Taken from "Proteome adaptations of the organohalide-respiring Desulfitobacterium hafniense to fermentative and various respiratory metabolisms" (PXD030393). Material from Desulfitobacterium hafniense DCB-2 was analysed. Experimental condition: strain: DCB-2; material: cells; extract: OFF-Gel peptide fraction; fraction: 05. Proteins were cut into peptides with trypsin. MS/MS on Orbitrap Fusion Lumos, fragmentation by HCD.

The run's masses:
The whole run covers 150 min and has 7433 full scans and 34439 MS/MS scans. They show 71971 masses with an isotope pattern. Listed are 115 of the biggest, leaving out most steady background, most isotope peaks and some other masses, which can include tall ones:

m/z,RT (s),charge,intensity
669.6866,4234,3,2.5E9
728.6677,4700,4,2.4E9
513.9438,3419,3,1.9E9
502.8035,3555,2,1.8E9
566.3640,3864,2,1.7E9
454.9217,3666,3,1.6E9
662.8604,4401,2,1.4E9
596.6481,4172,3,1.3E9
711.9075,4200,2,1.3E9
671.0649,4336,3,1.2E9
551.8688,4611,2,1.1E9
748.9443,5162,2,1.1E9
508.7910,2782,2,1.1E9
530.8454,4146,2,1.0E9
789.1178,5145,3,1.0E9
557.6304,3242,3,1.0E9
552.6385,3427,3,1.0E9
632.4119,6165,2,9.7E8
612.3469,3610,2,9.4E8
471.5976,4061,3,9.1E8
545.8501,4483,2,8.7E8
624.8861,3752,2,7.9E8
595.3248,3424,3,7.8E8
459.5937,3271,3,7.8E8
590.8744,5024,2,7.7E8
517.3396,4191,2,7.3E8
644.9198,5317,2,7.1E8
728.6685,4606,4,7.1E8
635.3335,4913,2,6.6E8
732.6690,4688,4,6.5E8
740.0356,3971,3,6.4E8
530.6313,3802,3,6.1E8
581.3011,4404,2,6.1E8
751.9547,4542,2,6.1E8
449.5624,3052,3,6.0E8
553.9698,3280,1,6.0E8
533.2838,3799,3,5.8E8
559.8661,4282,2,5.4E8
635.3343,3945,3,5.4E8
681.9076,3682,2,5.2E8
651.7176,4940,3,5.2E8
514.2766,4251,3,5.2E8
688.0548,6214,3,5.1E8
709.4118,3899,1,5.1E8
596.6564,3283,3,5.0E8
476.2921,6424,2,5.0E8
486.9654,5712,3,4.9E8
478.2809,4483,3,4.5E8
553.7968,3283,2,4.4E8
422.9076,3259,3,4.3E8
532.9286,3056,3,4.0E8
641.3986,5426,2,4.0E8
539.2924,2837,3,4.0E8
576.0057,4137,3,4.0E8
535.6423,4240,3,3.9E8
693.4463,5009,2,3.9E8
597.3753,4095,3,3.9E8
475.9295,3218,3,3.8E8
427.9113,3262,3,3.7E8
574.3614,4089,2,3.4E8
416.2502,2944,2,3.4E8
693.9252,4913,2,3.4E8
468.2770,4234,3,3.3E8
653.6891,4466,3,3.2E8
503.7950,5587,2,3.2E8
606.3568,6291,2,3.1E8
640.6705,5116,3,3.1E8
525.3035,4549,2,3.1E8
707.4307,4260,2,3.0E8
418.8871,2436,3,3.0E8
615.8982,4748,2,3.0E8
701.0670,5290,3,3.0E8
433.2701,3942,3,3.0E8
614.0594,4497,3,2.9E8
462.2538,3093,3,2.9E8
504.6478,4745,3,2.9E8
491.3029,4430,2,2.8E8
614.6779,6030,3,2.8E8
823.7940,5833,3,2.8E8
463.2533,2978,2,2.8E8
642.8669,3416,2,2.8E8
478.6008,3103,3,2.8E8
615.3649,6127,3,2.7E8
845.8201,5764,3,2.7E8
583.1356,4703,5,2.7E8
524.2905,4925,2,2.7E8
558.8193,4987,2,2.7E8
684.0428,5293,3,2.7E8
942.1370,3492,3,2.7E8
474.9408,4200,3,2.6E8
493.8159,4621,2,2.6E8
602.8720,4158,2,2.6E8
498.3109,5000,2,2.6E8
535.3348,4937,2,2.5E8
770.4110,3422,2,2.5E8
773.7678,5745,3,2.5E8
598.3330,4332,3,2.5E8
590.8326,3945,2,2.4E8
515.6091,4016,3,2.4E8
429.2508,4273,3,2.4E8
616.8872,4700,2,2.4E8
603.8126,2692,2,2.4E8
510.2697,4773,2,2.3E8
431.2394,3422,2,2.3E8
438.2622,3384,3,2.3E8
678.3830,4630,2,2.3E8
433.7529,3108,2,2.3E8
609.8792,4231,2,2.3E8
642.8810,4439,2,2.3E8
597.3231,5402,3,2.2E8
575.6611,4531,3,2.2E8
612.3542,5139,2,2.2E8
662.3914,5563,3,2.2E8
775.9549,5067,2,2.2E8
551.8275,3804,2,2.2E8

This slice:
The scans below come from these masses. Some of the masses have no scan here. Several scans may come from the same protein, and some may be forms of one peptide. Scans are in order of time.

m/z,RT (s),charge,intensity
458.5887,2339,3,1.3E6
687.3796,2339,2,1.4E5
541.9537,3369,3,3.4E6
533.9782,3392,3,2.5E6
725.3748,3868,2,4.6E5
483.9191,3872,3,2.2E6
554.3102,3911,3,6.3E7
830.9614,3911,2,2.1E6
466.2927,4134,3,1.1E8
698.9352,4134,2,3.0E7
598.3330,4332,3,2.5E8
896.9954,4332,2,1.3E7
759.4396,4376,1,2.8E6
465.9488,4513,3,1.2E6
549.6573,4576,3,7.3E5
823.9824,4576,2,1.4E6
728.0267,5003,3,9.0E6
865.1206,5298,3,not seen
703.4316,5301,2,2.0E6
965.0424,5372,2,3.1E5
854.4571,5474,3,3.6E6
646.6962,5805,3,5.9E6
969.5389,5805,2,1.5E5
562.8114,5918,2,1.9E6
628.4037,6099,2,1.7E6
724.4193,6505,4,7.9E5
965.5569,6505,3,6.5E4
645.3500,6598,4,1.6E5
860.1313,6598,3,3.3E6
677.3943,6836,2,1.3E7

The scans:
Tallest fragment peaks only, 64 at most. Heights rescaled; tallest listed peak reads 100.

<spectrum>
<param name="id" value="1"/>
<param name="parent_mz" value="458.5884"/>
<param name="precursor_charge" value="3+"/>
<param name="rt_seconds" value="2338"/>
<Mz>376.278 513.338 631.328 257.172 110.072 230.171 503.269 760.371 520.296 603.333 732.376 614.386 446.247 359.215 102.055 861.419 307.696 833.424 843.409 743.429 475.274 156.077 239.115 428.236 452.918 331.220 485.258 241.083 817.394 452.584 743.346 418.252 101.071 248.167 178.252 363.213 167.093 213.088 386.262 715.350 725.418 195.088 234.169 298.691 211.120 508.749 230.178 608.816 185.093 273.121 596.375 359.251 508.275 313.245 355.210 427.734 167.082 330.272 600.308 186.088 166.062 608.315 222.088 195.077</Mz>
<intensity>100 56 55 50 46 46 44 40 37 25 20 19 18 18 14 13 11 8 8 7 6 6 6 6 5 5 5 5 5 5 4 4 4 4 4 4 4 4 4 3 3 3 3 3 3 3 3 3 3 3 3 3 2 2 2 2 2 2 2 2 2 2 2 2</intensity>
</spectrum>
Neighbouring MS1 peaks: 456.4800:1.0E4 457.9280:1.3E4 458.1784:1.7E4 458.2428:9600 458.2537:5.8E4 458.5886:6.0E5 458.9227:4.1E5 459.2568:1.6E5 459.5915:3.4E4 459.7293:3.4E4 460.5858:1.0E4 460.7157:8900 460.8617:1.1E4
Assignment: (tmt)-ESGQETHK(tmt)
Reliability: 99%
Assignments:
- 101.071: imm. Q
- 102.055: imm. E
- 110.072: imm. H
- 186.088: internal-GQ
- 211.120: internal-TH-CO
- 230.171: whole tag
- 239.115: internal-TH
- 257.172: y2²⁺
- 273.121: internal-SGQ
- 298.691: y3-H2O²⁺
- 307.696: y3²⁺
- 331.220: a1
- 359.215: b1
- 359.251: y1-NH3
- 363.213: y4-H2O²⁺
- 376.278: y1
- 418.252: a2
- 427.734: y5-NH3²⁺
- 428.236: b2-H2O
- 446.247: b2
- 452.584: parent-H2O³⁺
- 452.918: parent-H2O³⁺+i
- 475.274: a3
- 485.258: b3-H2O
- 503.269: b3
- 508.275: y7²⁺
- 513.338: y2
- 596.375: y3-H2O
- 603.333: a4
- 614.386: y3
- 631.328: b4
- 725.418: y4-H2O
- 732.376: a5
- 743.346: b5-NH3
- 743.429: y4
- 760.371: b5
- 833.424: a6
- 843.409: b6-H2O
- 861.419: b6

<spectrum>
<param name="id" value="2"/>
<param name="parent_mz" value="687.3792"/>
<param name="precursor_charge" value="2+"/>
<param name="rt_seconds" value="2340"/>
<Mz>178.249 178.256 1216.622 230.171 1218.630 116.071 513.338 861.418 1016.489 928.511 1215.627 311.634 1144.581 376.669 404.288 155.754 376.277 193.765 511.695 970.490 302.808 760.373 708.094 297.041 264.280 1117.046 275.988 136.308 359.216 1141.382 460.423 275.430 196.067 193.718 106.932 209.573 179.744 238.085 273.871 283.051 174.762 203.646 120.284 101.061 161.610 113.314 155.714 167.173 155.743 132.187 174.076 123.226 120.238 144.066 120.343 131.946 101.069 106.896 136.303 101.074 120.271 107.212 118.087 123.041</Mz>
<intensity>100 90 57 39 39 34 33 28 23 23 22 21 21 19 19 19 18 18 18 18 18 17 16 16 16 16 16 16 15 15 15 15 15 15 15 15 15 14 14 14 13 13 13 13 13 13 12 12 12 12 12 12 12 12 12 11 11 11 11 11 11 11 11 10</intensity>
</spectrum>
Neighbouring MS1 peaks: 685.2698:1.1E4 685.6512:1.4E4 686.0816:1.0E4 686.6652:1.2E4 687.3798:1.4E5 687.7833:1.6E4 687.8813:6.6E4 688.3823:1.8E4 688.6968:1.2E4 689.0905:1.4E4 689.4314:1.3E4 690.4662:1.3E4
The same neutral mass as scan 1, at another charge and at about the same time. Recurring here: that scan's b1, b5, b6, y1 and y2.
Assignment: (tmt)-ESGQETHK(tmt)
Reliability: 90%
Assignments:
- 230.171: whole tag
- 359.216: b1
- 376.277: y1
- 513.338: y2
- 760.373: b5
- 861.418: b6
- 928.511: y6

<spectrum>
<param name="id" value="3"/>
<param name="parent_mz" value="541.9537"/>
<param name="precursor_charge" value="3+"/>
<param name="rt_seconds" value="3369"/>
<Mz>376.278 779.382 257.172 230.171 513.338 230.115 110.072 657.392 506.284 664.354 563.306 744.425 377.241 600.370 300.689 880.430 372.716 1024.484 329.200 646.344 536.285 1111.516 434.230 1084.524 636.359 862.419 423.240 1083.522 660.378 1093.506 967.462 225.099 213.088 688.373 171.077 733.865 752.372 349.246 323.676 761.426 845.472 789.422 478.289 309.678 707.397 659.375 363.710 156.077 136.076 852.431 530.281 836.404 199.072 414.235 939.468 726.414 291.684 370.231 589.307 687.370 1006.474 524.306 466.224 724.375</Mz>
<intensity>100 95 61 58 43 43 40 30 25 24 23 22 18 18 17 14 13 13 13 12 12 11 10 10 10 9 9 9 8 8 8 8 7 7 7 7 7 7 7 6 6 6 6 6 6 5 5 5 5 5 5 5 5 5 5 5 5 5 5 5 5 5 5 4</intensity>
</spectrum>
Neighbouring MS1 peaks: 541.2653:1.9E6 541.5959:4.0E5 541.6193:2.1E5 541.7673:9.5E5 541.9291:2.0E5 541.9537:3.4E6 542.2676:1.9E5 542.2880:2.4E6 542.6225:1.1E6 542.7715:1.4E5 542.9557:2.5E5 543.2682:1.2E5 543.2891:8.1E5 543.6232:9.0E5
Assignment: (tmt)-FEGTN(deam)TSGSHK(tmt)
Reliability: 99%
Assignments:
- 110.072: imm. H
- 225.099: internal-SH
- 230.171: whole tag
- 257.172: y2²⁺
- 291.684: y3-H2O²⁺
- 300.689: y3²⁺
- 329.200: y4²⁺
- 349.246: a1
- 363.710: y5-H2O²⁺
- 372.716: y5²⁺
- 376.278: y1
- 377.241: b1
- 414.235: y6-H2O²⁺
- 423.240: y6²⁺
- 478.289: a2
- 506.284: b2
- 513.338: y2
- 563.306: b3
- 600.370: y3
- 636.359: a4
- 646.344: b4-H2O
- 657.392: y4
- 664.354: b4
- 726.414: y5-H2O
- 744.425: y5
- 779.382: b5
- 845.472: y6
- 852.431: a6
- 862.419: b6-H2O
- 880.430: b6
- 939.468: a7
- 967.462: b7
- 1006.474: b8-H2O
- 1024.484: b8
- 1083.522: a9
- 1084.524: a9+i
- 1093.506: b9-H2O
- 1111.516: b9

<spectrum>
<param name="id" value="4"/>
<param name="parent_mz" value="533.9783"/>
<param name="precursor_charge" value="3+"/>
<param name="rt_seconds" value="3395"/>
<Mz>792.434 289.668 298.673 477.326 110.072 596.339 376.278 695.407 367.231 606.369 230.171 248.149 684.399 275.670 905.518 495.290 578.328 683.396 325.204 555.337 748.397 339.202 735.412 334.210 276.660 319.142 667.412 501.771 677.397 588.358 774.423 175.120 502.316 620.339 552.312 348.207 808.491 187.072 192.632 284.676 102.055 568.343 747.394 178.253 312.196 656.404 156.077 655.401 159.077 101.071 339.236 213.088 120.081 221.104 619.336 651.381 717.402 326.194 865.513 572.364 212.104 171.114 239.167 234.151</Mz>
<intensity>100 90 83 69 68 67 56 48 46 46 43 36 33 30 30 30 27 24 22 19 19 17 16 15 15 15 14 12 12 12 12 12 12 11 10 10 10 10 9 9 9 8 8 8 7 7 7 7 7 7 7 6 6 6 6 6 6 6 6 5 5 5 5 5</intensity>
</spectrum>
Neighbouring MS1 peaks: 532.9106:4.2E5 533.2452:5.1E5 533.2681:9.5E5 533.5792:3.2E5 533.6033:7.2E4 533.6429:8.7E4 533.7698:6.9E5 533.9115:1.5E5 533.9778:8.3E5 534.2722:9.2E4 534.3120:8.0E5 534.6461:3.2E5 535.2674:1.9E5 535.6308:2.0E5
Assignment: (tmt)-HQTVIGEETK(tmt)
Reliability: 99%
Assignments:
- 101.071: imm. Q
- 102.055: imm. E
- 110.072: imm. H
- 159.077: internal-GE-CO
- 171.114: internal-IG
- 187.072: internal-GE
- 230.171: whole tag
- 239.167: y2²⁺
- 248.149: b2²⁺
- 289.668: b3-H2O²⁺
- 298.673: b3²⁺
- 339.202: b4-H2O²⁺
- 339.236: a1
- 348.207: b4²⁺
- 367.231: b1
- 376.278: y1
- 477.326: y2
- 495.290: b2
- 568.343: a3
- 578.328: b3-H2O
- 588.358: y3-H2O
- 596.339: b3
- 606.369: y3
- 667.412: a4
- 677.397: b4-H2O
- 695.407: b4
- 717.402: y4-H2O
- 735.412: y4
- 774.423: y5-H2O
- 792.434: y5
- 808.491: b5
- 865.513: b6
- 905.518: y6

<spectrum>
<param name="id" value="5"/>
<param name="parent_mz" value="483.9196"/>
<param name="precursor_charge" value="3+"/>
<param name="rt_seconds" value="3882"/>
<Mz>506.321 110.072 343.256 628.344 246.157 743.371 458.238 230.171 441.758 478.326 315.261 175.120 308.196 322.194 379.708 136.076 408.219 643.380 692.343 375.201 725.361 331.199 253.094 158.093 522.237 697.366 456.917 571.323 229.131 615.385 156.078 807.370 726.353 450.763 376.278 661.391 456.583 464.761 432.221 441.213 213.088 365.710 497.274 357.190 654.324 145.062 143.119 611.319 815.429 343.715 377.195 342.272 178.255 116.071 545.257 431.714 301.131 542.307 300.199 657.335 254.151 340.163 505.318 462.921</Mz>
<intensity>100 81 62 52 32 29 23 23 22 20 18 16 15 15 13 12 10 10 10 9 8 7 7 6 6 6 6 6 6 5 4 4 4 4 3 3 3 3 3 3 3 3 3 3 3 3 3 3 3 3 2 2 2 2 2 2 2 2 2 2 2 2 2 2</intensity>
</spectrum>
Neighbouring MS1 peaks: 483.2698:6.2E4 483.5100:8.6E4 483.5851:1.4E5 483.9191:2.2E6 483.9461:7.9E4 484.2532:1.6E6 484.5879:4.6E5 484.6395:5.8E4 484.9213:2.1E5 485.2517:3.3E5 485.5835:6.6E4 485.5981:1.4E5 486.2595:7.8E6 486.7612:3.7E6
Assignment: (tmt)-LYHDGLM(ox)EAR
Reliability: 99%
Assignments:
- 110.072: imm. H
- 136.076: imm. Y
- 158.093: y1-NH3
- 175.120: y1
- 229.131: y2-NH3
- 230.171: whole tag
- 246.157: y2
- 253.094: internal-HD
- 301.131: internal-YH
- 315.261: a1
- 322.194: b3²⁺
- 343.256: b1
- 357.190: y3-H2O
- 375.201: y3
- 379.708: b4²⁺
- 408.219: b5²⁺
- 458.238: y4-CH4SO
- 464.761: b6²⁺
- 478.326: a2
- 506.321: b2
- 522.237: y4
- 571.323: y5-CH4SO
- 615.385: a3
- 628.344: y6-CH4SO
- 643.380: b3
- 692.343: y6
- 743.371: y7-CH4SO
- 807.370: y7
- 815.429: b5

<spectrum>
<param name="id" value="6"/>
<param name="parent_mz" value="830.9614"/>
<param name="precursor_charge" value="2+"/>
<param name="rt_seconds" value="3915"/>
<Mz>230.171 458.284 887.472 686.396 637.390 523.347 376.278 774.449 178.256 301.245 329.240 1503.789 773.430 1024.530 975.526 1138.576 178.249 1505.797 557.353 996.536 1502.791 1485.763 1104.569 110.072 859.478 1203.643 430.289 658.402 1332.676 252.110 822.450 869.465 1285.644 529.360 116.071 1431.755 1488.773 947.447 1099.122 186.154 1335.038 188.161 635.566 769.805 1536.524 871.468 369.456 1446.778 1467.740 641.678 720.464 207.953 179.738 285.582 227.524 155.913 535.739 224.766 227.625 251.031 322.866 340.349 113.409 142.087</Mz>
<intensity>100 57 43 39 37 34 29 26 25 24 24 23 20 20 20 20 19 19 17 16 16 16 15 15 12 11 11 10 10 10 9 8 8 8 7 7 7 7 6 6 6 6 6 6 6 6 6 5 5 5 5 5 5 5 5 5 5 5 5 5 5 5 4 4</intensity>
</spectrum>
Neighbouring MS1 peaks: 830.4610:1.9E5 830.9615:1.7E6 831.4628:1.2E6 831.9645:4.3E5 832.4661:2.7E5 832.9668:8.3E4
Assignment: (tmt)-VEVESNHNFK(tmt)
Reliability: 99%
Assignments:
- 110.072: imm. H
- 230.171: whole tag
- 252.110: internal-NH
- 301.245: a1
- 329.240: b1
- 376.278: y1
- 430.289: a2
- 458.284: b2
- 523.347: y2
- 529.360: a3
- 557.353: b3
- 637.390: y3
- 658.402: a4
- 686.396: b4
- 773.430: b5
- 774.449: y4
- 822.450: parent-NH3²⁺
- 859.478: a6
- 869.465: b6-H2O
- 871.468: y5-NH3
- 887.472: b6
- 975.526: y6
- 996.536: a7
- 1024.530: b7
- 1104.569: y7
- 1138.576: b8
- 1203.643: y8
- 1285.644: b9
- 1332.676: y9

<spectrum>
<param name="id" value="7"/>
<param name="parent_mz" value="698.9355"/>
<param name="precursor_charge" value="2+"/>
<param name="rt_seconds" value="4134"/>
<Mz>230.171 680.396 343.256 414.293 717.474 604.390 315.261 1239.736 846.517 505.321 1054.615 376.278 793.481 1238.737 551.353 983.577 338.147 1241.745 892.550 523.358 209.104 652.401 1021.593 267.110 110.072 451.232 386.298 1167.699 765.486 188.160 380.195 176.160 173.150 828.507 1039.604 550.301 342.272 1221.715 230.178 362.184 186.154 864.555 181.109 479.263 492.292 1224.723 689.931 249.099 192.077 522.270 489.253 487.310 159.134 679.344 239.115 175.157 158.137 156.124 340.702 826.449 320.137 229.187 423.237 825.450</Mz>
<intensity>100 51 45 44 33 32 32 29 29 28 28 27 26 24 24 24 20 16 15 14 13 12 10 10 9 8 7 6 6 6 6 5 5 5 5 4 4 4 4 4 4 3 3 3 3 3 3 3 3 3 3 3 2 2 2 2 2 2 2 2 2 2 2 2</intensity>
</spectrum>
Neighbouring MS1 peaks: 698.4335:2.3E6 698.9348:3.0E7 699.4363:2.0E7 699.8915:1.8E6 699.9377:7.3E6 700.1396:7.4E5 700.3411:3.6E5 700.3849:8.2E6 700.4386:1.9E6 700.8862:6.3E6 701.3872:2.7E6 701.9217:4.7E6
Assignment: (tmt)-IAHEIVEK(tmt)
Reliability: 99%
Assignments:
- 110.072: imm. H
- 181.109: internal-AH-CO
- 209.104: internal-AH
- 230.171: whole tag
- 239.115: internal-HE-CO
- 249.099: internal-HE-H2O
- 267.110: internal-HE
- 315.261: a1
- 320.137: internal-AHE-H2O
- 338.147: internal-AHE
- 340.702: b4²⁺
- 343.256: b1
- 362.184: internal-HEI-H2O
- 376.278: y1
- 380.195: internal-HEI
- 386.298: a2
- 414.293: b2
- 451.232: internal-AHEI
- 479.263: internal-HEIV
- 487.310: y2-H2O
- 492.292: y6²⁺
- 505.321: y2
- 523.358: a3
- 551.353: b3
- 604.390: y3
- 652.401: a4
- 680.396: b4
- 689.931: parent-H2O²⁺
- 717.474: y4
- 765.486: a5
- 793.481: b5
- 828.507: y5-H2O
- 846.517: y5
- 864.555: a6
- 892.550: b6
- 983.577: y6
- 1021.593: b7
- 1054.615: y7

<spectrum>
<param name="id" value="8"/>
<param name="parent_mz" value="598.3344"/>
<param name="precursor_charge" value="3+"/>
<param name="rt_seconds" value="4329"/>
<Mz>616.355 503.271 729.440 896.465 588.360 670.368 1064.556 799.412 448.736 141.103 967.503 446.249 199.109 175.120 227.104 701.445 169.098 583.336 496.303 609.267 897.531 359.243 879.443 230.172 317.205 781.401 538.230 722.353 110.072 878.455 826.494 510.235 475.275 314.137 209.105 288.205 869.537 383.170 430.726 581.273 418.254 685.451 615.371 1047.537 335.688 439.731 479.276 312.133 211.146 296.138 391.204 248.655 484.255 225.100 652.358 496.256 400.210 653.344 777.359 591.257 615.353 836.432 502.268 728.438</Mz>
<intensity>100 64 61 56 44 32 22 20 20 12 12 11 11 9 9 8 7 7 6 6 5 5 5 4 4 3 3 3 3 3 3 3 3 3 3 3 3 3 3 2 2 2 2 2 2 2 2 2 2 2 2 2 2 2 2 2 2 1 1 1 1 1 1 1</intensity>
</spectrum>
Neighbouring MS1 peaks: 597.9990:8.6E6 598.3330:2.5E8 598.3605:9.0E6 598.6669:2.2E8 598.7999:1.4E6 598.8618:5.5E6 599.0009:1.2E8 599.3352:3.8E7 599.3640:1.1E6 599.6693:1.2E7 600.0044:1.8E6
Assignment: (tmt)-SEGILPAPESSHALR
Reliability: 99%
Assignments:
- 110.072: imm. H
- 141.103: internal-PA-CO
- 169.098: internal-PA
- 175.120: y1
- 199.109: internal-PE-CO
- 209.105: internal-HA
- 211.146: internal-LP
- 225.100: internal-SH
- 227.104: internal-PE
- 230.172: whole tag
- 248.655: y4²⁺
- 288.205: y2
- 296.138: internal-SHA
- 312.133: internal-SSH
- 314.137: internal-PES
- 317.205: b1
- 335.688: y6²⁺
- 359.243: y3
- 383.170: internal-SSHA
- 391.204: y7-H2O²⁺
- 400.210: y7²⁺
- 418.254: a2
- 439.731: y8-H2O²⁺
- 446.249: b2
- 448.736: y8²⁺
- 475.275: a3
- 479.276: y4-NH3
- 484.255: y9²⁺
- 496.303: y4
- 503.271: b3
- 538.230: internal-PESSH
- 583.336: y5
- 588.360: a4
- 609.267: internal-PESSHA
- 616.355: b4
- 652.358: y6-H2O
- 653.344: y6-NH3
- 670.368: y6
- 701.445: a5
- 729.440: b5
- 781.401: y7-H2O
- 799.412: y7
- 826.494: b6
- 869.537: a7
- 878.455: y8-H2O
- 879.443: y8-NH3
- 896.465: y8
- 897.531: b7
- 967.503: y9
- 1047.537: y10-NH3
- 1064.556: y10

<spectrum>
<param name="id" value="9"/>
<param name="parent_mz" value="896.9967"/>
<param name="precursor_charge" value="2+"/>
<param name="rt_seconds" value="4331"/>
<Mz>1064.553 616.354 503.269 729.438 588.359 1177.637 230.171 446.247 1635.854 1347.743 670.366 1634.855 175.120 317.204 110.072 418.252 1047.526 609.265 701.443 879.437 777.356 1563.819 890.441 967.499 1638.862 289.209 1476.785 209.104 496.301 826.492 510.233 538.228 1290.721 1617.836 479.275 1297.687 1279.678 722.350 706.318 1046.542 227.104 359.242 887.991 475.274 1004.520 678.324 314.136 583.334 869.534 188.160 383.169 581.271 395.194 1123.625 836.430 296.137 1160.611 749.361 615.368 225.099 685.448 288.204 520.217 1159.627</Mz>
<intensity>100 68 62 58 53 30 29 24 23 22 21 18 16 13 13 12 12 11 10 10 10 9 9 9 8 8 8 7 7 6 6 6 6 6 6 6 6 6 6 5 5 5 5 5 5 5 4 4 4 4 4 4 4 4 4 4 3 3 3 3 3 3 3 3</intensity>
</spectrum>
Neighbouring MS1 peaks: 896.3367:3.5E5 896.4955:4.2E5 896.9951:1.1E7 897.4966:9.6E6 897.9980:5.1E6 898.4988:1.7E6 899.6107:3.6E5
Same neutral mass as scan 8, at another charge and at about the same time. The peaks in common include that scan's y1, y2, y3, y4, y5, y6, y9 and y10.
Assignment: (tmt)-SEGILPAPESSHALR
Reliability: 99%
Assignments:
- 110.072: imm. H
- 175.120: y1
- 209.104: internal-HA
- 225.099: internal-SH
- 227.104: internal-PE
- 230.171: whole tag
- 288.204: y2
- 289.209: a1
- 296.137: internal-SHA
- 314.136: internal-PES
- 317.204: b1
- 359.242: y3
- 383.169: internal-SSHA
- 395.194: internal-PAPE
- 418.252: a2
- 446.247: b2
- 475.274: a3
- 479.275: y4-NH3
- 496.301: y4
- 503.269: b3
- 538.228: internal-PESSH
- 583.334: y5
- 588.359: a4
- 609.265: internal-PESSHA
- 616.354: b4
- 670.366: y6
- 701.443: a5
- 729.438: b5
- 826.492: b6
- 879.437: y8-NH3
- 887.991: parent-H2O²⁺
- 967.499: y9
- 1046.542: y10-H2O
- 1047.526: y10-NH3
- 1064.553: y10
- 1123.625: b9
- 1159.627: y11-H2O
- 1160.611: y11-NH3
- 1177.637: y11
- 1279.678: b11-H2O
- 1290.721: y12
- 1297.687: b11
- 1347.743: y13
- 1476.785: y14

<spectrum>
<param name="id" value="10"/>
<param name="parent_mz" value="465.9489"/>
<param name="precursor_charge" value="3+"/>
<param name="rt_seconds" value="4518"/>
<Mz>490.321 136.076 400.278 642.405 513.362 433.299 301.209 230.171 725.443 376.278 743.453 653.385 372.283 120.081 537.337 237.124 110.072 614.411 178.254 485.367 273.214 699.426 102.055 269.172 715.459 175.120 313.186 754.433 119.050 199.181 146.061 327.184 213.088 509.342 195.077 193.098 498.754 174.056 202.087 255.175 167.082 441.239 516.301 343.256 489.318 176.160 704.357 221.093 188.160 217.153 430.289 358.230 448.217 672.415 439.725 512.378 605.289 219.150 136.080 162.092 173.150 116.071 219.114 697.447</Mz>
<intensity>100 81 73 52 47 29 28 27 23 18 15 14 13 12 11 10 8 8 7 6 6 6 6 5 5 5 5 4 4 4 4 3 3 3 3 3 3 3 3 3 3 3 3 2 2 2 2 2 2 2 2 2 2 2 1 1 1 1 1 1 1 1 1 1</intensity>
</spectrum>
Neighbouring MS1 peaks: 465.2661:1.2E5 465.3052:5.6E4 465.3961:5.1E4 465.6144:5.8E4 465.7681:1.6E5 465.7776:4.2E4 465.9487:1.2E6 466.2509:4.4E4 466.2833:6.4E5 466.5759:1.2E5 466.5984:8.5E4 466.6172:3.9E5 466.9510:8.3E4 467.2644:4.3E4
Assignment: (tmt)-AVIETYGGK(tmt)
Reliability: 99%
Assignments:
- 102.055: imm. E
- 136.076: imm. Y
- 193.098: internal-YG-CO
- 217.153: y2²⁺
- 221.093: internal-YG
- 230.171: whole tag
- 273.214: a1
- 301.209: b1
- 372.283: a2
- 376.278: y1
- 400.278: b2
- 433.299: y2
- 485.367: a3
- 490.321: y3
- 513.362: b3
- 614.411: a4
- 642.405: b4
- 653.385: y4
- 715.459: a5
- 725.443: b5-H2O
- 743.453: b5
- 754.433: y5

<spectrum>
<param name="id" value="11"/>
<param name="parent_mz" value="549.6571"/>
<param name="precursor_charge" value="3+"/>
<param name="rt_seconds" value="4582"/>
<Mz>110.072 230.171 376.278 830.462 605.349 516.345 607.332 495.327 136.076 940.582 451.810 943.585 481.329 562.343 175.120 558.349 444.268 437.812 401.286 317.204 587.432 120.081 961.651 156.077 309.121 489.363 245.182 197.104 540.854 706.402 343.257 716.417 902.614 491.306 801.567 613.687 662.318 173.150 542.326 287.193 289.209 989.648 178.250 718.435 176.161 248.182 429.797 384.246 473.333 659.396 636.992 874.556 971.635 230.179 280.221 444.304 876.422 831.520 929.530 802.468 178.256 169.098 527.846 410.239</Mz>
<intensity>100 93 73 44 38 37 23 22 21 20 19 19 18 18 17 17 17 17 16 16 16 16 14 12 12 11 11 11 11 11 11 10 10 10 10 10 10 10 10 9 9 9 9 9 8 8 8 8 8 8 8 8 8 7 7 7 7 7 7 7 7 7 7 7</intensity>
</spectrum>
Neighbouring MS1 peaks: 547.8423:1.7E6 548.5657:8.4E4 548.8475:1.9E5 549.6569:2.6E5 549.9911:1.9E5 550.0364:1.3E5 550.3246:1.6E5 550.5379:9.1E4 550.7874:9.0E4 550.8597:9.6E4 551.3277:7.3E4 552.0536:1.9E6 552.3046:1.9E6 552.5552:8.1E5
Assignment: (tmt)-TLNTGNVINDK(tmt)
Reliability: 98%
Assignments:
- 230.171: whole tag
- 376.278: y1
- 444.304: b2
- 491.306: y2
- 558.349: b3
- 605.349: y3
- 659.396: b4
- 716.417: b5
- 718.435: y4
- 802.468: a6
- 830.462: b6
- 929.530: b7

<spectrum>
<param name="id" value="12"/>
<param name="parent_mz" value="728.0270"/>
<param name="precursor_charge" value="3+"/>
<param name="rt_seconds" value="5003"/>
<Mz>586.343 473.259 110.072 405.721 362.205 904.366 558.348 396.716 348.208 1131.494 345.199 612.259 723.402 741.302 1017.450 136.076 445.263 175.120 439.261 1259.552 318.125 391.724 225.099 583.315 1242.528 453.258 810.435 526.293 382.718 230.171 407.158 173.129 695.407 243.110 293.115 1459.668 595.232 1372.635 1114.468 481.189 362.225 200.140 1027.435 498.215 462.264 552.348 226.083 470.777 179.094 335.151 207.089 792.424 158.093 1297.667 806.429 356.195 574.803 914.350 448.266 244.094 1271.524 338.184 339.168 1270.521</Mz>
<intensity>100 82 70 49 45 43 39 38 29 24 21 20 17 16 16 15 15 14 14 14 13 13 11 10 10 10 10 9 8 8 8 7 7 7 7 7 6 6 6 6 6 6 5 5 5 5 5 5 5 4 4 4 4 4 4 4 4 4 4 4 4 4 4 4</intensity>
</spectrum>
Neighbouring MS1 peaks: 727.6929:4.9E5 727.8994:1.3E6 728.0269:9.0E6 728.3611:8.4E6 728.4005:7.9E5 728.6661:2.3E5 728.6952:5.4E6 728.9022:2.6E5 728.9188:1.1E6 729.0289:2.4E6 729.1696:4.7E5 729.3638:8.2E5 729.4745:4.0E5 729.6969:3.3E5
Assignment: (tmt)-DQIHSLQNIYENYC(cam)R
Reliability: 99%
Assignments:
- 110.072: imm. H
- 136.076: imm. Y
- 158.093: y1-NH3
- 175.120: y1
- 207.089: internal-HS-H2O
- 225.099: internal-HS
- 226.083: internal-EN-H2O
- 230.171: whole tag
- 243.110: internal-QN
- 244.094: internal-EN
- 293.115: internal-YE
- 318.125: y2-NH3
- 335.151: y2
- 338.184: internal-IHS
- 345.199: b1
- 356.195: internal-LQN
- 362.205: b4²⁺
- 396.716: b5-H2O²⁺
- 405.721: b5²⁺
- 407.158: internal-YEN
- 445.263: a2
- 453.258: b6-H2O²⁺
- 462.264: b6²⁺
- 473.259: b2
- 481.189: y3-NH3
- 498.215: y3
- 526.293: b7²⁺
- 558.348: a3
- 574.803: b8-NH3²⁺
- 583.315: b8²⁺
- 586.343: b3
- 595.232: y4-NH3
- 612.259: y4
- 695.407: a4
- 723.402: b4
- 741.302: y5
- 792.424: b5-H2O
- 810.435: b5
- 904.366: y6
- 1017.450: y7
- 1114.468: y8-NH3
- 1131.494: y8
- 1242.528: y9-NH3
- 1259.552: y9
- 1372.635: y10
- 1459.668: y11

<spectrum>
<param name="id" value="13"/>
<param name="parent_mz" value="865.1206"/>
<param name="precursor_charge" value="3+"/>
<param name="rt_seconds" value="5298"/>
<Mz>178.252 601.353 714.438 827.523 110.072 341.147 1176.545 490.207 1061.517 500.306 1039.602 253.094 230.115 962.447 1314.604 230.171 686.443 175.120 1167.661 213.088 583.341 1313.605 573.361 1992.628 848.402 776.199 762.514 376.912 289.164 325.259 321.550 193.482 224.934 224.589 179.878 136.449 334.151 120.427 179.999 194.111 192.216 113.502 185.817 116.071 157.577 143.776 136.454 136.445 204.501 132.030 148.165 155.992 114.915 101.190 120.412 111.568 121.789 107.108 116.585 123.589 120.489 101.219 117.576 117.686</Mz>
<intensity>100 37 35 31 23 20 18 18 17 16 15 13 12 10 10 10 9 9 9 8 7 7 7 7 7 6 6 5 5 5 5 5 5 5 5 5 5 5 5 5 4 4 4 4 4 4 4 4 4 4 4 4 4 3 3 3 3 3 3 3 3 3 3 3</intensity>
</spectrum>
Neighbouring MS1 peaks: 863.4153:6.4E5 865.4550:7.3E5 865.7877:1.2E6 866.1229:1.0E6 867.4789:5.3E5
Assignment: (tmt)-VGNTLLPDQIHDVNQVNW(diox)NR
Reliability: 90%
Assignments:
- 110.072: imm. H
- 175.120: y1
- 213.088: internal-PD
- 230.171: whole tag
- 253.094: internal-HD
- 289.164: y2
- 341.147: internal-PDQ
- 490.207: y3-NH3
- 500.306: b3
- 573.361: a4
- 583.341: b4-H2O
- 601.353: b4
- 686.443: a5
- 714.438: b5
- 827.523: b6
- 848.402: y6
- 962.447: y7
- 1039.602: b8
- 1061.517: y8
- 1167.661: b9
- 1176.545: y9
- 1313.605: y10
- 1314.604: y10+i

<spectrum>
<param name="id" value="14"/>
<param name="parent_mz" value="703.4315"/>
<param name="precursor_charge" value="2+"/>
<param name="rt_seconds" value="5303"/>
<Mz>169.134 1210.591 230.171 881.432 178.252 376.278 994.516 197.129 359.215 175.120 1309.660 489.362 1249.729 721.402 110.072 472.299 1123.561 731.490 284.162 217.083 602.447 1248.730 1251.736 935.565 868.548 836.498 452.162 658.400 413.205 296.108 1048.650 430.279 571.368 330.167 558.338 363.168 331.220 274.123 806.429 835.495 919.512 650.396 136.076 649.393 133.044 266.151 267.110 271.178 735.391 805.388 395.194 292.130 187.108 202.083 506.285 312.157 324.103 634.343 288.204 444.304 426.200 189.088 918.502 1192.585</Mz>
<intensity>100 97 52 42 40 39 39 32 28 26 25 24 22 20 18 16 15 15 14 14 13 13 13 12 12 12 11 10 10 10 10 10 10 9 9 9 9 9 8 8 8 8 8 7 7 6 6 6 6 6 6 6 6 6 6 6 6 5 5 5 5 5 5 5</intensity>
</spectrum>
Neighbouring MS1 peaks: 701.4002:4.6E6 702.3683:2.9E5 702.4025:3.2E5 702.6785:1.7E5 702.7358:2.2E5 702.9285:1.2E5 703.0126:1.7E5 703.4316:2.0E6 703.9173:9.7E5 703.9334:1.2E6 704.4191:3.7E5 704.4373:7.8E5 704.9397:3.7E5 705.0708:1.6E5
Assignment: (tmt)-EIVSVC(cam)IK(tmt)
Reliability: 99%
Assignments:
- 133.044: imm. C(cam)
- 230.171: whole tag
- 331.220: a1
- 359.215: b1
- 376.278: y1
- 444.304: a2
- 472.299: b2
- 489.362: y2
- 571.368: b3
- 649.393: y3
- 658.400: b4
- 835.495: y5

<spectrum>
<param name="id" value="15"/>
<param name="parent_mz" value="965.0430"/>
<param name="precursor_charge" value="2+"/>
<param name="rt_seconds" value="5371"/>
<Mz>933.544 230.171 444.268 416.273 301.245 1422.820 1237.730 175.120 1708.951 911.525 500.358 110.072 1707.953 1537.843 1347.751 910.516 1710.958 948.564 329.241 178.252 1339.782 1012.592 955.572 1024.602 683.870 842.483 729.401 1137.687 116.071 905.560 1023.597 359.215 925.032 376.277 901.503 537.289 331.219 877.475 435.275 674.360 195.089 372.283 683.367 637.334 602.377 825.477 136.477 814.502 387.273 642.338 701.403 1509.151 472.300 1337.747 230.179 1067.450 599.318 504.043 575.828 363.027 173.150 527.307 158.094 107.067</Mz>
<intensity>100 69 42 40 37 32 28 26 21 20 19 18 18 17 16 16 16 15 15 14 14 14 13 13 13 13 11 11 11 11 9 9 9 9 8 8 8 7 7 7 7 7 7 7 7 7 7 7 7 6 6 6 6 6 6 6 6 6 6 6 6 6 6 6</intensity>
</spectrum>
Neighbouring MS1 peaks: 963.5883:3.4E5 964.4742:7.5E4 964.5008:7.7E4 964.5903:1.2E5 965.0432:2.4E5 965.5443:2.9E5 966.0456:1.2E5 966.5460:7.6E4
Assignment: (tmt)-VDM(ox)TTLLGHSEILVR
Reliability: 99%
Assignments:
- 110.072: imm. H
- 158.094: y1-NH3
- 175.120: y1
- 230.171: whole tag
- 301.245: a1
- 329.241: b1
- 387.273: y3
- 416.273: a2
- 444.268: b2
- 500.358: y4
- 527.307: b3-CH4SO
- 729.401: b5-CH4SO
- 842.483: b6-CH4SO
- 910.516: y8
- 955.572: b7-CH4SO
- 1012.592: b8-CH4SO
- 1023.597: y9
- 1237.730: y11

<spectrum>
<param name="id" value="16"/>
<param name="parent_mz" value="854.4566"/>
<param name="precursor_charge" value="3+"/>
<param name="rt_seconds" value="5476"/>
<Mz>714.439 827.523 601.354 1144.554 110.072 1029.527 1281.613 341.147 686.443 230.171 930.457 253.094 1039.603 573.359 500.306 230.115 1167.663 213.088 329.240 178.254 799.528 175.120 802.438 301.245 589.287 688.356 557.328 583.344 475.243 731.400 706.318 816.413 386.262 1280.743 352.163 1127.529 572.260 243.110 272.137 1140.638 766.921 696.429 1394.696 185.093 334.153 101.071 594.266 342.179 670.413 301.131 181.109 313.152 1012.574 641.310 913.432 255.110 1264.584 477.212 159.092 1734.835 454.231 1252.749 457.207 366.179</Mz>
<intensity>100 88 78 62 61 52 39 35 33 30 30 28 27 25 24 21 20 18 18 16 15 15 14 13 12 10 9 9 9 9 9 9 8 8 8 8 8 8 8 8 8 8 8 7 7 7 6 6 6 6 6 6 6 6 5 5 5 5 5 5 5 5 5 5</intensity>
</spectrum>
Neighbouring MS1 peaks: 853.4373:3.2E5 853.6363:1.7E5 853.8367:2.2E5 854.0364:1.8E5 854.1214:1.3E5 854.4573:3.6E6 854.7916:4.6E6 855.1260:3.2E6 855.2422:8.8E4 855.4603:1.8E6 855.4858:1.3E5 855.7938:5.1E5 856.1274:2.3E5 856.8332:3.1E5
Against scan 13, the neutral mass is about 31.99 Da lighter. The peaks in common include that scan's b3, b4, b5, b6, b8, b9 and y1. Moved by the same mass: that scan's y6 to 816.413, y7 to 930.457, y8 to 1029.527, y9 to 1144.554, y10 to 1281.613.
Assignment: (tmt)-VGNTLLPDQIHDVNQVNWNR
Reliability: 99%
Assignments:
- 101.071: imm. Q
- 110.072: imm. H
- 159.092: imm. W
- 175.120: y1
- 185.093: internal-PD-CO
- 213.088: internal-PD
- 230.171: whole tag
- 243.110: internal-NQ
- 253.094: internal-HD
- 272.137: y2-NH3
- 301.131: internal-NW
- 301.245: a1
- 329.240: b1
- 341.147: internal-PDQ
- 342.179: internal-VNQ
- 352.163: internal-HDV
- 366.179: internal-IHD
- 386.262: b2
- 454.231: internal-LPDQ
- 457.207: internal-DVNQ
- 475.243: y3
- 500.306: b3
- 572.260: y4-NH3
- 573.359: a4
- 583.344: b4-H2O
- 589.287: y4
- 601.354: b4
- 641.310: y10²⁺
- 686.443: a5
- 688.356: y5
- 696.429: b5-H2O
- 706.318: internal-PDQIHD
- 714.439: b5
- 766.921: b12²⁺
- 799.528: a6
- 816.413: y6
- 827.523: b6
- 913.432: y7-NH3
- 930.457: y7
- 1029.527: y8
- 1039.603: b8
- 1127.529: y9-NH3
- 1144.554: y9
- 1167.663: b9
- 1252.749: a10
- 1264.584: y10-NH3
- 1280.743: b10
- 1281.613: y10
- 1394.696: y11
- 1734.835: y14

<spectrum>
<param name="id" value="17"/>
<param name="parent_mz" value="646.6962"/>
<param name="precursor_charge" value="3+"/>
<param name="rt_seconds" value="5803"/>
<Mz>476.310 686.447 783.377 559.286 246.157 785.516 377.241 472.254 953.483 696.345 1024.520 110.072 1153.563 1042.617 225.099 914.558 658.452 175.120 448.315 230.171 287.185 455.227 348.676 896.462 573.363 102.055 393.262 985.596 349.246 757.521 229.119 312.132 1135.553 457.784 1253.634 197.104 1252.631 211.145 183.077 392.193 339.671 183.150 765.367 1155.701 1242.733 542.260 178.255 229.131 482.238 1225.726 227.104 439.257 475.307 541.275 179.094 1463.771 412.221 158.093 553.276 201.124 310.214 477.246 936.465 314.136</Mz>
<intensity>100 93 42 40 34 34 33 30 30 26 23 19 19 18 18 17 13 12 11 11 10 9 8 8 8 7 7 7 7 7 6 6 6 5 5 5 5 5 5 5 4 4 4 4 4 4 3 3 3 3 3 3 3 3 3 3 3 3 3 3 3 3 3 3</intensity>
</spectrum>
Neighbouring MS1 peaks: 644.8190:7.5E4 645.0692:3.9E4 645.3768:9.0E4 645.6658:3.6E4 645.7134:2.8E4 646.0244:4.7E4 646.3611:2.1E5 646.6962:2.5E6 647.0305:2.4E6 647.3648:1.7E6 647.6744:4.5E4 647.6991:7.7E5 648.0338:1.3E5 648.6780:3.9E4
Assignment: (tmt)-FVPLVEAGLSHSPEAR
Reliability: 99%
Assignments:
- 102.055: imm. E
- 110.072: imm. H
- 158.093: y1-NH3
- 175.120: y1
- 183.150: internal-PL-CO
- 197.104: internal-SH-CO
- 201.124: internal-LS
- 211.145: internal-PL
- 225.099: internal-SH
- 227.104: internal-PE
- 229.119: internal-VE
- 229.131: y2-NH3
- 230.171: whole tag
- 246.157: y2
- 310.214: internal-VPL
- 312.132: internal-SHS
- 314.136: internal-SPE
- 339.671: y6-H2O²⁺
- 348.676: y6²⁺
- 349.246: a1
- 377.241: b1
- 392.193: y7²⁺
- 439.257: internal-PLVE
- 448.315: a2
- 455.227: y4-NH3
- 472.254: y4
- 476.310: b2
- 477.246: y9²⁺
- 541.275: y5-H2O
- 542.260: y5-NH3
- 559.286: y5
- 573.363: b3
- 658.452: a4
- 686.447: b4
- 696.345: y6
- 757.521: a5
- 765.367: y7-H2O
- 783.377: y7
- 785.516: b5
- 896.462: y8
- 914.558: b6
- 936.465: y9-NH3
- 953.483: y9
- 985.596: b7
- 1024.520: y10
- 1042.617: b8
- 1135.553: y11-H2O
- 1153.563: y11
- 1155.701: b9
- 1242.733: b10
- 1252.631: y12
- 1253.634: y12+i

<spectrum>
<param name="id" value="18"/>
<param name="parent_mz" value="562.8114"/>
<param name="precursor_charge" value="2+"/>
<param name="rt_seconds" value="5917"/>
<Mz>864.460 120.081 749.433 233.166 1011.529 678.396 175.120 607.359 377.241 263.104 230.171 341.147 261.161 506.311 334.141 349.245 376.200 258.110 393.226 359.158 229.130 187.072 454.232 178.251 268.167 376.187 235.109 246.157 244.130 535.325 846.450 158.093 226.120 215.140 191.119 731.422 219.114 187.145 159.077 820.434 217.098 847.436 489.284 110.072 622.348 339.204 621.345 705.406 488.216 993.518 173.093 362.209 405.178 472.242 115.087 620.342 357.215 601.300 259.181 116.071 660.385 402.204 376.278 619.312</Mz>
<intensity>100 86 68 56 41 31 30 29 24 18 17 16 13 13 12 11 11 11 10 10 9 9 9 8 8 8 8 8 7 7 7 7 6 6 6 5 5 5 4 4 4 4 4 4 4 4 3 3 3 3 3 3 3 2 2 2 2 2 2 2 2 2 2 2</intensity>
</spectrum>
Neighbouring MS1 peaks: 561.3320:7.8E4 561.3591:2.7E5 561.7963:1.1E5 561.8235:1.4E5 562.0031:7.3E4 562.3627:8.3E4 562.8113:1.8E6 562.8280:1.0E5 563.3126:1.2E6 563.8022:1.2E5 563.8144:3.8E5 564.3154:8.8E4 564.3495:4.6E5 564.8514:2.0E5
Assignment: IFDAATLFAR
Reliability: 99%
Assignments:
- 120.081: imm. F
- 158.093: y1-NH3
- 159.077: internal-DA-CO
- 173.093: internal-AT
- 175.120: y1
- 187.072: internal-DA
- 187.145: internal-TL-CO
- 191.119: internal-FA-CO
- 215.140: internal-TL
- 219.114: internal-FA
- 226.120: internal-AAT-H2O
- 229.130: y2-NH3
- 233.166: a2
- 235.109: internal-FD-CO
- 244.130: internal-AAT
- 246.157: y2
- 258.110: internal-DAA
- 261.161: b2
- 263.104: internal-FD
- 334.141: internal-FDA
- 357.215: internal-AATL
- 359.158: internal-DAAT
- 362.209: internal-TLF
- 376.187: b3
- 376.200: y3-NH3
- 393.226: y3
- 405.178: internal-FDAA
- 489.284: y4-NH3
- 506.311: y4
- 601.300: b6-H2O
- 607.359: y5
- 619.312: b6
- 660.385: y6-H2O
- 678.396: y6
- 731.422: y7-H2O
- 749.433: y7
- 846.450: y8-H2O
- 847.436: y8-NH3
- 864.460: y8
- 993.518: y9-H2O
- 1011.529: y9

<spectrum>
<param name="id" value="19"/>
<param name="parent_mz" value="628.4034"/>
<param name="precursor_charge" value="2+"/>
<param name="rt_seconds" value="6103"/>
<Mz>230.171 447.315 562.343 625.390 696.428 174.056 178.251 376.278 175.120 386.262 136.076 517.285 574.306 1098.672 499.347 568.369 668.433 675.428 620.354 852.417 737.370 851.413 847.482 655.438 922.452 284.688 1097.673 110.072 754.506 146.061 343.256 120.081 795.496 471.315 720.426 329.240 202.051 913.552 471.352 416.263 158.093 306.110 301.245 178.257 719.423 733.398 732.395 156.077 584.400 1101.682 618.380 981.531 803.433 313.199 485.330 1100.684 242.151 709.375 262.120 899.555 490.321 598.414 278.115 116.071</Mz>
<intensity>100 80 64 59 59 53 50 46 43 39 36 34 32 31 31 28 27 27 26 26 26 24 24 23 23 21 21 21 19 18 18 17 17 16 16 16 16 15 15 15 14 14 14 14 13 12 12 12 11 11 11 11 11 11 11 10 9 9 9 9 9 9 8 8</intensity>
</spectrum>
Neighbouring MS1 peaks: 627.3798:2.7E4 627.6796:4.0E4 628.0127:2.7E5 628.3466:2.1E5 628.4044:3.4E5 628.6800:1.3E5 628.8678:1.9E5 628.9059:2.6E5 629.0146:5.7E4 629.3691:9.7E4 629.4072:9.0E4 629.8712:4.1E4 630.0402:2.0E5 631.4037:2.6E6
Assignment: (tmt)-IQLAVLVDR
Reliability: 90%
Assignments:
- 158.093: y1-NH3
- 175.120: y1
- 230.171: whole tag
- 343.256: b1
- 471.315: b2
- 584.400: b3
- 655.438: b4
- 754.506: b5
- 913.552: y8

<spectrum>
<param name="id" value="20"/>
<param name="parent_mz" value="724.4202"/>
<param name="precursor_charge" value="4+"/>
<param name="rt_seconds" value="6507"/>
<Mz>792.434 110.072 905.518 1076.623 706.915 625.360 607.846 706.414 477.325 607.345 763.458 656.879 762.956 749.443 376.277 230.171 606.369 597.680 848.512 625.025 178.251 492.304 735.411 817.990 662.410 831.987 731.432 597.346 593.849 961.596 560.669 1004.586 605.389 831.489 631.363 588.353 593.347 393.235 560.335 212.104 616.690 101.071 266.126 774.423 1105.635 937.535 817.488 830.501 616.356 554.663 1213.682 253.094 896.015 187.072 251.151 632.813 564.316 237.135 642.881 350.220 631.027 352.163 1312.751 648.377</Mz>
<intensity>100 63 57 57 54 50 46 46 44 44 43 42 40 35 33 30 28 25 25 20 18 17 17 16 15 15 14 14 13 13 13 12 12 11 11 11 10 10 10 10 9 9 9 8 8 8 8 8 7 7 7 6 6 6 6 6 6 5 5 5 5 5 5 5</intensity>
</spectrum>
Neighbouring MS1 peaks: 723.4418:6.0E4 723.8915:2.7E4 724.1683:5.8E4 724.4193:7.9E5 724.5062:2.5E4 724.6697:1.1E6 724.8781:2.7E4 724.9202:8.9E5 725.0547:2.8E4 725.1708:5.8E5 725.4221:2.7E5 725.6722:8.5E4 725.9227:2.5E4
Relative to scan 4, this peptide measures about 1294.74 Da heavier. Shared peaks include that scan's y1, y2, y3, y4, y5 and y6.
Assignment: (tmt)-YVLGSVLDHVVLHQTVIGEETK(tmt)
Reliability: 99%
Assignments:
- 101.071: imm. Q
- 110.072: imm. H
- 187.072: internal-GE
- 230.171: whole tag
- 237.135: internal-HV
- 251.151: internal-LH
- 253.094: internal-DH
- 266.126: internal-HQ
- 350.220: internal-VLH
- 352.163: internal-DHV
- 376.277: y1
- 393.235: b1
- 477.325: y2
- 492.304: b2
- 554.663: b13³⁺
- 588.353: y3-H2O
- 597.346: b14³⁺
- 597.680: b14³⁺+i
- 605.389: b3
- 606.369: y3
- 607.345: b9²⁺
- 607.846: b9²⁺+i
- 631.027: b15³⁺
- 631.363: b15³⁺+i
- 656.879: b10²⁺
- 662.410: b4
- 706.414: b11²⁺
- 706.915: b11²⁺+i
- 731.432: b5-H2O
- 735.411: y4
- 749.443: b5
- 762.956: b12²⁺
- 763.458: b12²⁺+i
- 774.423: y5-H2O
- 792.434: y5
- 830.501: b6-H2O
- 831.489: b13²⁺
- 831.987: b13²⁺+i
- 848.512: b6
- 905.518: y6
- 937.535: b15-NH3²⁺
- 961.596: b7
- 1004.586: y7
- 1076.623: b8
- 1105.635: y8
- 1213.682: b9
- 1312.751: b10

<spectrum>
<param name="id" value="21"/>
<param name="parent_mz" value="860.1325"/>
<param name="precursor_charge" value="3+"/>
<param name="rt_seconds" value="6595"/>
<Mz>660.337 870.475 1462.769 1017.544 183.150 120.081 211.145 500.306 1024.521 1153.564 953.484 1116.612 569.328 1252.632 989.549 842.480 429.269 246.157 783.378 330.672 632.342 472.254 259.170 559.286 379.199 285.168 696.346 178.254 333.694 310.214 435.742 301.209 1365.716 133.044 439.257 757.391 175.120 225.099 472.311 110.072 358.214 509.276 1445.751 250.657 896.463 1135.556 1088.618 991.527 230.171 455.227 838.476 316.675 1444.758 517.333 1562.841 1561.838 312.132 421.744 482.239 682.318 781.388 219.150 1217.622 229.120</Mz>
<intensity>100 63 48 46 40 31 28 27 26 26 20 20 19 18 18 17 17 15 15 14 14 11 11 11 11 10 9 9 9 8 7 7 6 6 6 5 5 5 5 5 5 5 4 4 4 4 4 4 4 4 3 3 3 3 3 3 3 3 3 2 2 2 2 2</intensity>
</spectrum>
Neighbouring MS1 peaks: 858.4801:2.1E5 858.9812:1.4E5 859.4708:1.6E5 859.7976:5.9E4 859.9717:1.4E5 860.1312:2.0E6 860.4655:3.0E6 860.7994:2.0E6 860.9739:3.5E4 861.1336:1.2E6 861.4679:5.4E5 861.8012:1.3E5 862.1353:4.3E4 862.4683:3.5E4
Compared with scan 17, the neutral mass is about 640.31 Da heavier. Shared peaks include that scan's y5, y6, y7, y8, y9, y10, y11 and y12. Shifted by that mass: that scan's b1 to 1017.544 (b7 here), b2 to 1116.612 (b8 here).
Assignment: (tmt)-AQAC(cam)PLFVPLVEAGLSHSPEAR
Reliability: 99%
Assignments:
- 110.072: imm. H
- 120.081: imm. F
- 133.044: imm. C(cam)
- 175.120: y1
- 183.150: internal-PL-CO
- 211.145: internal-PL
- 225.099: internal-SH
- 229.120: internal-VE
- 230.171: whole tag
- 246.157: y2
- 301.209: b1
- 310.214: internal-VPL
- 312.132: internal-SHS
- 358.214: internal-PLF
- 429.269: b2
- 439.257: internal-PLVE
- 455.227: y4-NH3
- 472.254: y4
- 472.311: a3
- 500.306: b3
- 559.286: y5
- 632.342: a4
- 660.337: b4
- 696.346: y6
- 757.391: b5
- 783.378: y7
- 842.480: a6
- 870.475: b6
- 896.463: y8
- 953.484: y9
- 989.549: a7
- 1017.544: b7
- 1024.521: y10
- 1088.618: a8
- 1116.612: b8
- 1135.556: y11-H2O
- 1153.564: y11
- 1252.632: y12
- 1365.716: y13
- 1444.758: y14-H2O
- 1445.751: y14-NH3
- 1462.769: y14
- 1561.838: y15
- 1562.841: y15+i

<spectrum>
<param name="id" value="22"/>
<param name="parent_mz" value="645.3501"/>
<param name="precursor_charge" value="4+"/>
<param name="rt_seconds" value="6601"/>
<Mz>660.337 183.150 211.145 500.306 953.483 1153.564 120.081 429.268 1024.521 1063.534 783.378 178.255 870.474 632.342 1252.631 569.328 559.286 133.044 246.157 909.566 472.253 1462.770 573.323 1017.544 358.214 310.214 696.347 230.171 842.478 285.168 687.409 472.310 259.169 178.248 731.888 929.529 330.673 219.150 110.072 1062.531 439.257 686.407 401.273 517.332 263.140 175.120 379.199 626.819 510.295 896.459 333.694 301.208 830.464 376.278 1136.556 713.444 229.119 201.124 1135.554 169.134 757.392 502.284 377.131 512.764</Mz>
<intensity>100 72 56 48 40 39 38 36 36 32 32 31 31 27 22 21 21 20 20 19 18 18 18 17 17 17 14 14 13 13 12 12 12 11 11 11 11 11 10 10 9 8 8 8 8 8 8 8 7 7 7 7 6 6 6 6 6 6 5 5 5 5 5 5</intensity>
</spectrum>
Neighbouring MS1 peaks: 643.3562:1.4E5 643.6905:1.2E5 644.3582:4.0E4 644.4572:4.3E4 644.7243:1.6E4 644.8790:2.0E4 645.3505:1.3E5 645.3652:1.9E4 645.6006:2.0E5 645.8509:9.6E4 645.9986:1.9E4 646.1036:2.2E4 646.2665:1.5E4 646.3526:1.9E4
Same neutral mass as scan 21, in a different charge state and at about the same time. Shared peaks include scan 21's y6, y7, y8, y9, y10, y11, y12 and y14.
Assignment: (tmt)-AQAC(cam)PLFVPLVEAGLSHSPEAR
Reliability: 99%
Assignments:
- 110.072: imm. H
- 120.081: imm. F
- 133.044: imm. C(cam)
- 175.120: y1
- 183.150: internal-PL-CO
- 201.124: internal-LS
- 211.145: internal-PL
- 229.119: internal-VE
- 230.171: whole tag
- 246.157: y2
- 301.208: b1
- 310.214: internal-VPL
- 358.214: internal-PLF
- 401.273: a2
- 429.268: b2
- 439.257: internal-PLVE
- 472.253: y4
- 472.310: a3
- 500.306: b3
- 510.295: internal-PLVEA
- 512.764: y10²⁺
- 559.286: y5
- 626.819: y12²⁺
- 632.342: a4
- 660.337: b4
- 696.347: y6
- 731.888: y14²⁺
- 757.392: b5
- 783.378: y7
- 842.478: a6
- 870.474: b6
- 896.459: y8
- 953.483: y9
- 1017.544: b7
- 1024.521: y10
- 1135.554: y11-H2O
- 1136.556: y11-H2O+i
- 1153.564: y11
- 1252.631: y12
- 1462.770: y14

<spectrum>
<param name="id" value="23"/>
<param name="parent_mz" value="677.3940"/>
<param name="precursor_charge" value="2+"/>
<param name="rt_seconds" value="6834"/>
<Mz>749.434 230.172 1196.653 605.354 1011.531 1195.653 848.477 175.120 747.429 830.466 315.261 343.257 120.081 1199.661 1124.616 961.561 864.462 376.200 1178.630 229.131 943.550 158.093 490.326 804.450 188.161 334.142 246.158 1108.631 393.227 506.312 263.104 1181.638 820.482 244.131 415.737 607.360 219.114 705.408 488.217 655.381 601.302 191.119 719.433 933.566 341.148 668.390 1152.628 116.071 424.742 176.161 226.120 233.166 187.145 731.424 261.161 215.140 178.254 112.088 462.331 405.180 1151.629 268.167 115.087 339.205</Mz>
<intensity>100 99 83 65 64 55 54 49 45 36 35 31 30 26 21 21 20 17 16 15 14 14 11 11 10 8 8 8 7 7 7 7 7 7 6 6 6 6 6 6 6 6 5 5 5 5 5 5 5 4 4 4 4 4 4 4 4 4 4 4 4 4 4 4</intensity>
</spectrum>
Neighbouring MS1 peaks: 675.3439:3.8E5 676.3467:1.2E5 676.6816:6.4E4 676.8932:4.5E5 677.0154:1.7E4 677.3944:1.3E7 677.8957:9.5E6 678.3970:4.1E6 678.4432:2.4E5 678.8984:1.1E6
Relative to scan 18, the neutral mass is about 229.17 Da heavier. Shared peaks include that scan's y1, y2, y3, y4, y5, y7, y8 and y9. Shifted by that mass: scan 18's b2 to 490.326, b3 to 605.354, b6 to 848.477.
Assignment: (tmt)-IFDAATLFAR
Reliability: 99%
Assignments:
- 112.088: imm. R-NH3
- 120.081: imm. F
- 158.093: y1-NH3
- 175.120: y1
- 187.145: internal-TL-CO
- 191.119: internal-FA-CO
- 215.140: internal-TL
- 219.114: internal-FA
- 226.120: internal-AAT-H2O
- 229.131: y2-NH3
- 230.172: whole tag
- 233.166: internal-LF-CO
- 244.131: internal-AAT
- 246.158: y2
- 261.161: internal-LF
- 263.104: internal-FD
- 315.261: a1
- 334.142: internal-FDA
- 343.257: b1
- 376.200: y3-NH3
- 393.227: y3
- 405.180: internal-FDAA
- 462.331: a2
- 490.326: b2
- 506.312: y4
- 605.354: b3
- 607.360: y5
- 668.390: parent-H2O²⁺
- 719.433: a5
- 731.424: y7-H2O
- 747.429: b5
- 749.434: y7
- 820.482: a6
- 830.466: b6-H2O
- 848.477: b6
- 864.462: y8
- 933.566: a7
- 943.550: b7-H2O
- 961.561: b7
- 1011.531: y9
- 1108.631: b8

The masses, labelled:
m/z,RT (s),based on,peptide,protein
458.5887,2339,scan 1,(tmt)-ESGQETHK(tmt),murI
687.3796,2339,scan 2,(tmt)-ESGQETHK(tmt),murI
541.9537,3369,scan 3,(tmt)-FEGTN(deam)TSGSHK(tmt),tryptophan synthase (B8FX38)
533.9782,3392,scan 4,(tmt)-HQTVIGEETK(tmt),tryptophan synthase (B8FX38)
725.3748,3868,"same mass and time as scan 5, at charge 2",(tmt)-LYHDGLM(ox)EAR,tryptophan synthase (B8FX38)
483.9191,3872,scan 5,(tmt)-LYHDGLM(ox)EAR,tryptophan synthase (B8FX38)
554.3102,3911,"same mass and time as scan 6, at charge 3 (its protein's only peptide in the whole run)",(tmt)-VEVESNHNFK(tmt),AAA ATPase (B8FVS7) (rests on one peptide)
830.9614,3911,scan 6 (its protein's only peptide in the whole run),(tmt)-VEVESNHNFK(tmt),AAA ATPase (B8FVS7) (rests on one peptide)
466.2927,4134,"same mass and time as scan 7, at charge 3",(tmt)-IAHEIVEK(tmt),pyrR
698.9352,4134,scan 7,(tmt)-IAHEIVEK(tmt),pyrR
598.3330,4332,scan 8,(tmt)-SEGILPAPESSHALR,tryptophan synthase (B8FX38)
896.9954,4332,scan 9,(tmt)-SEGILPAPESSHALR,tryptophan synthase (B8FX38)
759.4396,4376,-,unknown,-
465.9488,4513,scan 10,(tmt)-AVIETYGGK(tmt),tryptophan synthase (B8FX38)
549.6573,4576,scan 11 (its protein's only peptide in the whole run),(tmt)-TLNTGNVINDK(tmt),Cupin 2 conserved barrel domain protein (B8FXS9) (rests on one peptide)
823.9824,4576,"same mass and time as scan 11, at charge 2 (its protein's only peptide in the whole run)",(tmt)-TLNTGNVINDK(tmt),Cupin 2 conserved barrel domain protein (B8FXS9) (rests on one peptide)
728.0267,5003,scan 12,(tmt)-DQIHSLQNIYENYC(cam)R,Flagellar motor switch protein FliM (B8FTQ9)
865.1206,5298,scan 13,(tmt)-VGNTLLPDQIHDVNQVNW(diox)NR,murI
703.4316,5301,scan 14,(tmt)-EIVSVC(cam)IK(tmt),pyrR
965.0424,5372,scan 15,(tmt)-VDM(ox)TTLLGHSEILVR,Flagellar motor switch protein FliM (B8FTQ9)
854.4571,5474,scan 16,(tmt)-VGNTLLPDQIHDVNQVNWNR,murI
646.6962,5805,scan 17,(tmt)-FVPLVEAGLSHSPEAR,murI
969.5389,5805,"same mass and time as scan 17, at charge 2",(tmt)-FVPLVEAGLSHSPEAR,murI
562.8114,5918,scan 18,IFDAATLFAR,tryptophan synthase (B8FX38)
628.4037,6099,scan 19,(tmt)-IQLAVLVDR,pyrR
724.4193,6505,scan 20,(tmt)-YVLGSVLDHVVLHQTVIGEETK(tmt),tryptophan synthase (B8FX38)
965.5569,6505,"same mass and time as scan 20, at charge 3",(tmt)-YVLGSVLDHVVLHQTVIGEETK(tmt),tryptophan synthase (B8FX38)
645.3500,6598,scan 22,(tmt)-AQAC(cam)PLFVPLVEAGLSHSPEAR,murI
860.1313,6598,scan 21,(tmt)-AQAC(cam)PLFVPLVEAGLSHSPEAR,murI
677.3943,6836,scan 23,(tmt)-IFDAATLFAR,tryptophan synthase (B8FX38)

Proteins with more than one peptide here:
- Scans 1, 2, 13, 16, 17, 21 and 22: 4 peptides of Glutamate racemase (murI, B8FVK7). These scans cover residues 164-185, 250-257 and 276-295 of its 295 residues.
- Scans 3, 4, 5, 8, 9, 10, 18, 20 and 23: 7 peptides of tryptophan synthase (Dhaf_0861, B8FX38). These scans cover residues 105-115, 175-183, 228-249, 353-362 and 369-393 of its 455 residues.
- Scans 7, 14 and 19: 3 peptides of Bifunctional protein PyrR (pyrR, B8FT14). These scans cover residues 22-29, 130-138 and 160-167 of its 183 residues.
- Scans 12 and 15: 2 peptides of Flagellar motor switch protein FliM (Dhaf_4143, B8FTQ9). These scans cover residues 50-64 and 259-273 of its 331 residues.